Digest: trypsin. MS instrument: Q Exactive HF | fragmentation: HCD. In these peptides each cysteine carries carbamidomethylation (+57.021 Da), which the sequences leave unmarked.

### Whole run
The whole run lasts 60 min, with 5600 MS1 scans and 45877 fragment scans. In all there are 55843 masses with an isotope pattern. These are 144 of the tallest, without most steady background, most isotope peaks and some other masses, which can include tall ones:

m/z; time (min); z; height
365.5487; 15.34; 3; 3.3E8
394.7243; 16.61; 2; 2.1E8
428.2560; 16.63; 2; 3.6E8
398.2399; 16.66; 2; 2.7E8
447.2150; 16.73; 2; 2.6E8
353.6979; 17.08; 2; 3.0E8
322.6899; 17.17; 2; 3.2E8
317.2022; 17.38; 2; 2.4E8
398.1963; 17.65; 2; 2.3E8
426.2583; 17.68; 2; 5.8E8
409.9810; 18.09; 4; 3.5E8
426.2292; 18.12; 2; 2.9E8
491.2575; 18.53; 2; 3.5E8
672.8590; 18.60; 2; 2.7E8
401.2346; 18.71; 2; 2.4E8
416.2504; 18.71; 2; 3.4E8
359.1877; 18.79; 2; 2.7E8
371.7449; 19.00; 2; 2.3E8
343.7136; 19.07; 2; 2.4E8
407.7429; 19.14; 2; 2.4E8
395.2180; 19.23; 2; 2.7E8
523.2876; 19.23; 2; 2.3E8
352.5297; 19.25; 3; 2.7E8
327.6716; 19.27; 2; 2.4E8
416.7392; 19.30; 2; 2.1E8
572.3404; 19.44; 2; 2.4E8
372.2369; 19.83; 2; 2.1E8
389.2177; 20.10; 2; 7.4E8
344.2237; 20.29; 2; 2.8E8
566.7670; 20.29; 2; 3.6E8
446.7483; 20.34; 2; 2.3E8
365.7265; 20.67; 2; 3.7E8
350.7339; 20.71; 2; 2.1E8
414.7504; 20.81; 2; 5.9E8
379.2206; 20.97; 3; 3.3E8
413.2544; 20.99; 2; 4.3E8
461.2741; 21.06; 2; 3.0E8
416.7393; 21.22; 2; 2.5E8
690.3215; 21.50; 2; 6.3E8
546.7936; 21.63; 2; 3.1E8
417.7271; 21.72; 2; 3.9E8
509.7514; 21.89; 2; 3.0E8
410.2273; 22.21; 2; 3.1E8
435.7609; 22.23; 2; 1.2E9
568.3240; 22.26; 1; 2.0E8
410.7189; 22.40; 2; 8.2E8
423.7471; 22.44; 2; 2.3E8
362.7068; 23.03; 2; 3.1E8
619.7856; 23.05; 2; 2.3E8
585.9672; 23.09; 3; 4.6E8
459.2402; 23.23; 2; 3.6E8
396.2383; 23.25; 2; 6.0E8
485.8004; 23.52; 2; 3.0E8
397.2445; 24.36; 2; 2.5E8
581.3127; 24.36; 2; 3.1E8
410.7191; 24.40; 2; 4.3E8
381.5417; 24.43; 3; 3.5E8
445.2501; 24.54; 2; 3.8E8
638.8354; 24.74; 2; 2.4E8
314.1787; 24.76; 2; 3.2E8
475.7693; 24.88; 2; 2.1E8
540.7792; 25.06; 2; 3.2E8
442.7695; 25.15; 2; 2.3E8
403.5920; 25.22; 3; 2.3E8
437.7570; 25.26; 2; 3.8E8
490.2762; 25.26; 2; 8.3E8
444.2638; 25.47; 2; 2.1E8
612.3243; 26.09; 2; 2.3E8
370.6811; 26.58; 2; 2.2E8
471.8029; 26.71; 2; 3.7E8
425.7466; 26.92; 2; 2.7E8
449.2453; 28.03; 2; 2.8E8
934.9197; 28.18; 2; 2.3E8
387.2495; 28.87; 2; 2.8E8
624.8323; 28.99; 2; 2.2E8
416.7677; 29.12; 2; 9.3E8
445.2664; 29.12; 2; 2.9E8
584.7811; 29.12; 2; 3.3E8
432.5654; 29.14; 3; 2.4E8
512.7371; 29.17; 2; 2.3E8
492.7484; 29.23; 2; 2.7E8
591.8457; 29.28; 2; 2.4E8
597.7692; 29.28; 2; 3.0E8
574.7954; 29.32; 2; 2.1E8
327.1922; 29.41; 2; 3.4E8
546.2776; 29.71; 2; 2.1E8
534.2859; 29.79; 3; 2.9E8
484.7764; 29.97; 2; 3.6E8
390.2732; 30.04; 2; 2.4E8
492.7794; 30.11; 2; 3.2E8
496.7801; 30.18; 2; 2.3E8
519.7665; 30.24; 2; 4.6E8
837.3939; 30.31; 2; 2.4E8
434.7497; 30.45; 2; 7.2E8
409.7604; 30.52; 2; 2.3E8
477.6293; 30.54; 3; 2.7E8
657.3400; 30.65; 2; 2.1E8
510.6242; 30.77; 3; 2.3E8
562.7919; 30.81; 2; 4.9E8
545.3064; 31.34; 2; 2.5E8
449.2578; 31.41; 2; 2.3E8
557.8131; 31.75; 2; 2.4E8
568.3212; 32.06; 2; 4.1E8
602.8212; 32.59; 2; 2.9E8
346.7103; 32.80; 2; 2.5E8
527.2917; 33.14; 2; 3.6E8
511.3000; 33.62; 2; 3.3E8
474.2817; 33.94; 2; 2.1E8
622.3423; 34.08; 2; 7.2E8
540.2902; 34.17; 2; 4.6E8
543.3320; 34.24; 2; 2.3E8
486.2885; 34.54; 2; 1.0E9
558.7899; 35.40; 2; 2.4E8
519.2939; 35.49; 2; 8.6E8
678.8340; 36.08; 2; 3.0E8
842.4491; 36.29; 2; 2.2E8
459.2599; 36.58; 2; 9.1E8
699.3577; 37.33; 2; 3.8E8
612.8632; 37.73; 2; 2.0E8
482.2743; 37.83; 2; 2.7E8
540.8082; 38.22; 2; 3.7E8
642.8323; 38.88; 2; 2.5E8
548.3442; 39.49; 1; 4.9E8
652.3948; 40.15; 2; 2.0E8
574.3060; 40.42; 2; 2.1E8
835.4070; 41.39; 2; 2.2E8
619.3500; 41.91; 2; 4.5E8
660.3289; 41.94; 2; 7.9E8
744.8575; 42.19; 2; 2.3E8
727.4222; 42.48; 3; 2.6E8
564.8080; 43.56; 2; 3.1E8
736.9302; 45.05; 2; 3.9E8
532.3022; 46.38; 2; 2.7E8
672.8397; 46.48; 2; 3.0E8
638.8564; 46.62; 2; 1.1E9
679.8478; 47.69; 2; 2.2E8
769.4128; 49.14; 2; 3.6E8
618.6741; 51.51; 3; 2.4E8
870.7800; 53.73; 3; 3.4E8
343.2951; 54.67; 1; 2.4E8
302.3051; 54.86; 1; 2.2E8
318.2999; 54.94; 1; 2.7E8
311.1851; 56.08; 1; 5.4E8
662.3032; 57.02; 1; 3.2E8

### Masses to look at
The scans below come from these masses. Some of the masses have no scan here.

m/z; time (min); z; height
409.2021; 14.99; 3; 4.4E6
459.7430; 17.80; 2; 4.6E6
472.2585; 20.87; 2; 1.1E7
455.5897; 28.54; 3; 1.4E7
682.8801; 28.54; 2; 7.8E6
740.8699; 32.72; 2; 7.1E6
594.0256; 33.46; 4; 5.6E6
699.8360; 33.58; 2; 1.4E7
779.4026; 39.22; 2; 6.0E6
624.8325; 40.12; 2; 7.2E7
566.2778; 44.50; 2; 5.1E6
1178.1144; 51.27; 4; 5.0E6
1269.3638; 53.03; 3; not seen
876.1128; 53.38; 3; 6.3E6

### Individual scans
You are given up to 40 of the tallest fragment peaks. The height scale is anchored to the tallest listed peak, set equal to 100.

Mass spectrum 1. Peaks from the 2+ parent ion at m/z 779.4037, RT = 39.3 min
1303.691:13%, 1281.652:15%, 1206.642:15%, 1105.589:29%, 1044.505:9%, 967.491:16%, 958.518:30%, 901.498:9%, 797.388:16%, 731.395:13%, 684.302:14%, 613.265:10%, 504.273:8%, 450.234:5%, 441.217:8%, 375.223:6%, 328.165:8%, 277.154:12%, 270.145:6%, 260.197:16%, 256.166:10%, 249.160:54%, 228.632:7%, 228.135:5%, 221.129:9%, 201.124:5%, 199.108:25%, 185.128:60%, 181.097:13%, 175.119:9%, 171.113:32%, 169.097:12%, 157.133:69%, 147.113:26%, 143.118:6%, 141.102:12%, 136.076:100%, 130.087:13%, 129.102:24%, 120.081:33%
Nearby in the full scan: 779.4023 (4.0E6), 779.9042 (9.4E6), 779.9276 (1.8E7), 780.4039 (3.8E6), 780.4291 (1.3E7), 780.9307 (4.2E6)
Peptide call: IYSGGLGILAGDYMK
Chance of being right: 98%
Identified fragments:
mz,ion
129.10,y1-H2O+
130.09,y1-NH3+
136.08,Y immonium
147.11,y1+
228.14,int(GGL)
249.16,a2+
277.15,b2+
441.22,y3+
613.27,y5+
684.30,y6+
797.39,y7+
967.49,y9+
1281.65,y13+
Probably mixed in: AIAPTFGGINLEDIK (2+), giving b2+ 185.13, b3+ 256.17, y2+ 260.20, y3+ 375.22, y6+ 731.40, y8+ 901.50, y9+ 958.52, y10+ 1105.59, y11+ 1206.64, y12+ 1303.69

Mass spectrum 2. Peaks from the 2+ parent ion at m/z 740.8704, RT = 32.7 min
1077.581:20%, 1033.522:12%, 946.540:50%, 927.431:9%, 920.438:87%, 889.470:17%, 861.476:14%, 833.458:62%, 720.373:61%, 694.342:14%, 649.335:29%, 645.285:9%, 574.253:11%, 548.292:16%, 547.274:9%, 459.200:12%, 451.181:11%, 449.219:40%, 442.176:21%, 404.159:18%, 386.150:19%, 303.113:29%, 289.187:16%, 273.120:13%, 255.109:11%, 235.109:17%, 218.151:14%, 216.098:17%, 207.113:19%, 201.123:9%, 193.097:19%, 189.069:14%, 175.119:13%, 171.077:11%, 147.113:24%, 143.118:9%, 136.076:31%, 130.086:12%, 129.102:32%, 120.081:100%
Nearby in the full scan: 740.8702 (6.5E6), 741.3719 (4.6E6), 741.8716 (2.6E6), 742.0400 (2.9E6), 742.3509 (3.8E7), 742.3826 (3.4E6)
Peptide call: MGNTMLLATVCAAK
Chance of being right: 99%
Identified fragments:
mz,ion
129.10,y1-H2O+
130.09,y1-NH3+
147.11,y1+
189.07,b2+
201.12,y2-NH3+
216.10,int(NT)
218.15,y2+
255.11,int(GNT-H2O)
273.12,int(GNT)
289.19,y3+
303.11,b3+
386.15,b4-H2O+
404.16,b4+
449.22,y4+
548.29,y5+
649.34,y6+
720.37,y7+
833.46,y8+
946.54,y9+
1077.58,y10+

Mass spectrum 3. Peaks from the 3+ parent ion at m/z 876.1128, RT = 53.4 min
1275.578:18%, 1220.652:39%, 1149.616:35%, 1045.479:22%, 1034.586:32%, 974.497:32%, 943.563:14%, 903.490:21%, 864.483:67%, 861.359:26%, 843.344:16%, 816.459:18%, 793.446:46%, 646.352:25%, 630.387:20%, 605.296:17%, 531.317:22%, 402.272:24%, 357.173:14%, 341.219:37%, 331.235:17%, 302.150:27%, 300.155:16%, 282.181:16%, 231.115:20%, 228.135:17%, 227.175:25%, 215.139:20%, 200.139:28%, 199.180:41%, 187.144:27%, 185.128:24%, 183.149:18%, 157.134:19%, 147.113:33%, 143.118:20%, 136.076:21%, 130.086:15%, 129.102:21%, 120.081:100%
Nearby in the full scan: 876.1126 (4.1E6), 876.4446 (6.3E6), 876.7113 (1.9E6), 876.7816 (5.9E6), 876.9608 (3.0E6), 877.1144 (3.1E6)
Peptide call: EAGSTASQEIAFTIADGIAYVEAAIK
Chance of being right: 90%
Identified fragments:
mz,ion
120.08,F immonium
129.10,y1-H2O+
130.09,y1-NH3+
136.08,Y immonium
147.11,y1+
157.13,int(IA-CO)
185.13,int(IA)
187.14,int(TI-CO)
215.14,int(TI)
300.16,int(IAD)
331.24,y3+
402.27,y4+
531.32,y5+
630.39,y6+
793.45,y7+
843.34,b9-H2O+
861.36,b9+
864.48,y8+
1034.59,y10+
1045.48,b11+
1149.62,y11+
1220.65,y12+
1275.58,b13-H2O+

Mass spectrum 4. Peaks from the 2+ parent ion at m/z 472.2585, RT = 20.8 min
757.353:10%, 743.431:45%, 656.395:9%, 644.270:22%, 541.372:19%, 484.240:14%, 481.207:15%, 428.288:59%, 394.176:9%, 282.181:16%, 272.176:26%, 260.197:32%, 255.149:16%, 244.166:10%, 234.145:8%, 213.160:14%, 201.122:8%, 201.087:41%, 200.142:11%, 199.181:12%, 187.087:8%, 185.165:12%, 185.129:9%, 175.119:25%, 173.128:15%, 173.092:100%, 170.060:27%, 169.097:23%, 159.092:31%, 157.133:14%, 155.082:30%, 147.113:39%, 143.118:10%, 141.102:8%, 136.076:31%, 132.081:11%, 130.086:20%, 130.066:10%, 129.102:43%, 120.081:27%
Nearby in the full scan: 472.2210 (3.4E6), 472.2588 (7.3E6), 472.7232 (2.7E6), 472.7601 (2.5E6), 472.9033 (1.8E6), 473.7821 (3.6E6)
Peptide call: AESDLPAIK
Chance of being right: 99%
Identified fragments:
mz,ion
129.10,y1-H2O+
130.09,y1-NH3+
141.10,int(PA-CO)
147.11,y1+
157.13,int(AI-CO)
169.10,int(PA)
173.09,a2+
185.13,int(AI)
201.09,b2+
260.20,y2+
282.18,int(LPA)
428.29,y4+
541.37,y5+
656.40,y6+
743.43,y7+

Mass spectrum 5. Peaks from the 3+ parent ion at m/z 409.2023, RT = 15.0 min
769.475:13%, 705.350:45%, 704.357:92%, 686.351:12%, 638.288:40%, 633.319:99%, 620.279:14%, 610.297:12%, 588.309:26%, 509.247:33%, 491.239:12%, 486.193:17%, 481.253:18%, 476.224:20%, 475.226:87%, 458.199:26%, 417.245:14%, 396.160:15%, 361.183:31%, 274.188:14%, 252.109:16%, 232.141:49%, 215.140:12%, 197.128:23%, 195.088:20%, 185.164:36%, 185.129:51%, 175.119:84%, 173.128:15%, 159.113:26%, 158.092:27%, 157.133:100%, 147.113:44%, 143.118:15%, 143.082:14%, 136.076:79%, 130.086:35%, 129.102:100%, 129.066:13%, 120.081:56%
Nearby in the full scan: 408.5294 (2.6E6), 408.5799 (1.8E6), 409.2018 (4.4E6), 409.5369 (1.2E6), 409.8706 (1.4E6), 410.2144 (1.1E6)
Peptide call: GGHSGLEINEGR
Chance of being right: 99%
Identified fragments:
mz,ion
158.09,y1-NH3+
175.12,y1+
232.14,y2+
252.11,b3+
361.18,y3+
396.16,b5+
458.20,y4-NH3+
475.23,y4+
481.25,a6+
491.24,b6-H2O+
509.25,b6+
588.31,y5+
610.30,a7+
620.28,b7-H2O+
638.29,b7+

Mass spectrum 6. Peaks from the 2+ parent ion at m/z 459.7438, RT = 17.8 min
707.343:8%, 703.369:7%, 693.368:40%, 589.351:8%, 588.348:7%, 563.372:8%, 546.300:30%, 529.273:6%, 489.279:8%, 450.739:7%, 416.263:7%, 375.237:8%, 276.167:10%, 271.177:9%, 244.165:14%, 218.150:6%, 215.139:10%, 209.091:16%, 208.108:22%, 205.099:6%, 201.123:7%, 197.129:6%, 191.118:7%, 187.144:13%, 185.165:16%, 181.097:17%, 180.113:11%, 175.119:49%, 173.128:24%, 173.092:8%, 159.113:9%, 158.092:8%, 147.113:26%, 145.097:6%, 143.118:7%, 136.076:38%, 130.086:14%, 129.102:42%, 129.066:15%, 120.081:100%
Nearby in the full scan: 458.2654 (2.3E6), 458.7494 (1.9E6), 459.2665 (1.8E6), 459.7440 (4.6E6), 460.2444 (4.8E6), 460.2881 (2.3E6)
Peptide call: QPFGNVTR
Chance of being right: 99%
Identified fragments:
mz,ion
120.08,F immonium
158.09,y1-NH3+
173.13,int(VT-CO)
175.12,y1+
201.12,int(VT)
205.10,int(FG)
208.11,b2-H2O+
209.09,b2-NH3+
276.17,y2+
375.24,y3+
450.74,parent-H2O++
489.28,y4+
529.27,y5-NH3+
546.30,y5+
693.37,y6+

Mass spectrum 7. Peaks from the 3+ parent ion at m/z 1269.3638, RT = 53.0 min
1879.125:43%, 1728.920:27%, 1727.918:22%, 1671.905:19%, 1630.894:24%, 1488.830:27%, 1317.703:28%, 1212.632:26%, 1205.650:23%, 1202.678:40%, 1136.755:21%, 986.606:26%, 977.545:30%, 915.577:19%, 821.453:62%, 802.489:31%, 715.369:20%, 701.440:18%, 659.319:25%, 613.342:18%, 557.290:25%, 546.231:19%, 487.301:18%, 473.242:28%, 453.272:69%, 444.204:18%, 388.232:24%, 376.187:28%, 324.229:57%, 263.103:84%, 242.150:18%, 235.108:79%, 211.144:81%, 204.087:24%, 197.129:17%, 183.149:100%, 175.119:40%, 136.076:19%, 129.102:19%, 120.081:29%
Peptide call: DFLPILEPAVQTGRPLLVIAEDVDSEALTTLVVNR with an M+2 precursor
Chance of being right: 90%
Identified fragments:
mz,ion
120.08,F immonium
175.12,y1+
183.15,int(LP-CO)
211.14,int(LP)
235.11,a2+
263.10,b2+
324.23,int(LPI)
376.19,b3+
388.23,y3+
453.27,int(PILE)
473.24,b4+
487.30,y4+
701.44,y6+
802.49,y7+
915.58,y8+
986.61,y9+
1202.68,y11+
1205.65,b11-H2O+
1317.70,y12+
1488.83,y28++

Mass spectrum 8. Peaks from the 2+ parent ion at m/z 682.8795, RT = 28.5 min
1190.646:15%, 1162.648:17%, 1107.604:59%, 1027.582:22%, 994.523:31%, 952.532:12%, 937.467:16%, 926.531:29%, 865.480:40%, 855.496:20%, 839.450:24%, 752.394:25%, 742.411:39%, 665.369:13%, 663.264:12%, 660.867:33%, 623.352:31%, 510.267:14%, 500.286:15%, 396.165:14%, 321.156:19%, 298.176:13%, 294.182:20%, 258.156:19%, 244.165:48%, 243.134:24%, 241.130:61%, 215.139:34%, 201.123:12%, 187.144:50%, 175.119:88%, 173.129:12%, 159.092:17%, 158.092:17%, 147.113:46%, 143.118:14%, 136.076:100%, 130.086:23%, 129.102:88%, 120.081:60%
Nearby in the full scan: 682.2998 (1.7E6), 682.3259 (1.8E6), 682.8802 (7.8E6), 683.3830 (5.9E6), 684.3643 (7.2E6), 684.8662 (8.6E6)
Peptide call: TRLELEIATYR
Chance of being right: 99%
Identified fragments:
mz,ion
136.08,Y immonium
158.09,y1-NH3+
175.12,y1+
215.14,int(LE-CO)
241.13,b2-NH3+
243.13,int(LE)
258.16,b2+
321.16,y2-NH3+
500.29,b4+
510.27,y4+
623.35,y5+
742.41,b6+
752.39,y6+
855.50,b7+
865.48,y7+
926.53,b8+
994.52,y8+
1027.58,b9+
1107.60,y9+
1162.65,a10+
1190.65,b10+

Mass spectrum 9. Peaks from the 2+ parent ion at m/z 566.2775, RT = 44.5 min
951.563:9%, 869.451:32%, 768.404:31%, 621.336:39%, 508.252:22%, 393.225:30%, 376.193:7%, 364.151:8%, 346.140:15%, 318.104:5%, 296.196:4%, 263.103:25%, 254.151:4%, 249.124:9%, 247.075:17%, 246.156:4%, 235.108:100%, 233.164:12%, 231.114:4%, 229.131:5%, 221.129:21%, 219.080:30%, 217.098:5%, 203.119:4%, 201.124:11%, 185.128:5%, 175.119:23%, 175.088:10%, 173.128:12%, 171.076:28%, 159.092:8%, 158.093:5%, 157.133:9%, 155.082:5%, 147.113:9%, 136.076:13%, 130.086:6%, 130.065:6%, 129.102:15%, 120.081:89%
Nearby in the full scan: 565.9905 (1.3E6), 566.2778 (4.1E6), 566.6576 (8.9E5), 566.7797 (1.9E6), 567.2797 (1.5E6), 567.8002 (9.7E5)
Peptide call: DFTFLDFAR
Chance of being right: 99%
Identified fragments:
mz,ion
120.08,F immonium
158.09,y1-NH3+
175.12,y1+
221.13,int(FT-CO)
229.13,y2-NH3+
231.11,int(FT-H2O)
235.11,a2+
246.16,y2+
249.12,int(FT)
263.10,b2+
346.14,b3-H2O+
364.15,b3+
393.23,y3+
508.25,y4+
621.34,y5+
768.40,y6+
869.45,y7+

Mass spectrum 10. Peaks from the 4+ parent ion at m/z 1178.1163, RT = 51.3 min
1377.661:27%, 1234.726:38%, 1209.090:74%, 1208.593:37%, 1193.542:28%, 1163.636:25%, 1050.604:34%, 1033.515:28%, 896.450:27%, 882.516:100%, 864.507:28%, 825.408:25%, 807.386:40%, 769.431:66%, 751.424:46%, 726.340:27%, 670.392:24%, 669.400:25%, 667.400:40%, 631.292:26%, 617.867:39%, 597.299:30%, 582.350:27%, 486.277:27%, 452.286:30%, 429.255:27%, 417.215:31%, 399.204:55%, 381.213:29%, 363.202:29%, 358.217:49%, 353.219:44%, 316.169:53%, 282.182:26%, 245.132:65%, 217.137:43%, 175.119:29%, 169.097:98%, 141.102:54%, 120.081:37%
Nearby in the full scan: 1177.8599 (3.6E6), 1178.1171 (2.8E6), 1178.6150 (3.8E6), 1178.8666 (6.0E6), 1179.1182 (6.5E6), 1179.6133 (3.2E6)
Peptide call: no reliable match

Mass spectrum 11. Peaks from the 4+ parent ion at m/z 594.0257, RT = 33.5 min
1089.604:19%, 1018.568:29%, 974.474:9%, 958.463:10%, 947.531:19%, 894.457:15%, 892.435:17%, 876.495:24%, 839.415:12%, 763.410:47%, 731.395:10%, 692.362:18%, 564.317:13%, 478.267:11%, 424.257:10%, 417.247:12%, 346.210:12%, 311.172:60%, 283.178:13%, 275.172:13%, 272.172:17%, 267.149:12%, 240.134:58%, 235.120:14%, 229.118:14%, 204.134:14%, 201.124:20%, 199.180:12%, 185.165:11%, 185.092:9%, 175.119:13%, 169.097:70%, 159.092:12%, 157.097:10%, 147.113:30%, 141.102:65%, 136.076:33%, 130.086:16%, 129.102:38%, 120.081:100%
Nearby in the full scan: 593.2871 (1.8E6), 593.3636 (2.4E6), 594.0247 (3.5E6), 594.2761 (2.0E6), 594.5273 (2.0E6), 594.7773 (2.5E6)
Peptide call: NDPHLCDFIETHYLDEQVK
Chance of being right: 60%
Could also be: anything else (40%)
Identified fragments:
mz,ion
120.08,F immonium
129.10,y1-H2O+
130.09,y1-NH3+
136.08,Y immonium
147.11,y1+
731.40,y6+
894.46,y7+

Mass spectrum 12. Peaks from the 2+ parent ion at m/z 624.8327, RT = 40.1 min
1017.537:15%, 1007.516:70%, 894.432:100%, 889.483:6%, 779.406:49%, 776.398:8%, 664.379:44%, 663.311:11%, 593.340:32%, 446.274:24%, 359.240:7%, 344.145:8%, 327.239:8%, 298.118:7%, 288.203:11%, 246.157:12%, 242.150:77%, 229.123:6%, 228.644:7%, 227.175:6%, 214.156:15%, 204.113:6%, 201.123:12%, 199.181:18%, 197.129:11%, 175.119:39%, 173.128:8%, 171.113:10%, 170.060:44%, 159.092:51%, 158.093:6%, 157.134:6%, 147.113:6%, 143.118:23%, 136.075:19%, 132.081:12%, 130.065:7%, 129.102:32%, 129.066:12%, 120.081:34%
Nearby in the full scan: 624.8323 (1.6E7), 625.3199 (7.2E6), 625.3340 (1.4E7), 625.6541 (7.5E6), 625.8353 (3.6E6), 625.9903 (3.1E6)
Peptide call: AGILDDAFSLAR
Chance of being right: 99%
Identified fragments:
mz,ion
120.08,F immonium
129.07,b2+
143.12,int(GI-CO)
158.09,y1-NH3+
171.11,int(GI)
173.13,int(SL-CO)
175.12,y1+
199.18,int(IL-CO)
201.12,int(SL)
214.16,a3+
227.18,int(IL)
242.15,b3+
246.16,y2+
344.15,int(LDD)
359.24,y3+
446.27,y4+
593.34,y5+
664.38,y6+
779.41,y7+
894.43,y8+
1007.52,y9+

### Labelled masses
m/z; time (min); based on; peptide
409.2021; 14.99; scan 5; GGHSGLEINEGR
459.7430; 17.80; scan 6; QPFGNVTR
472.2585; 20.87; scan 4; AESDLPAIK
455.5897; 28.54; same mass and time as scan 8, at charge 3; TRLELEIATYR
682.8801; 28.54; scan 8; TRLELEIATYR
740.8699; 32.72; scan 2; MGNTMLLATVCAAK
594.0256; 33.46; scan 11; NDPHLCDFIETHYLDEQVK (uncertain)
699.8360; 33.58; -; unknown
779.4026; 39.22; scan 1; IYSGGLGILAGDYMK
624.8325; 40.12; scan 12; AGILDDAFSLAR
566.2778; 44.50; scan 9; DFTFLDFAR
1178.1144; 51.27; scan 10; unknown
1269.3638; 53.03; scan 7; DFLPILEPAVQTGRPLLVIAEDVDSEALTTLVVNR with an M+2 precursor
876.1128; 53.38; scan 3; EAGSTASQEIAFTIADGIAYVEAAIK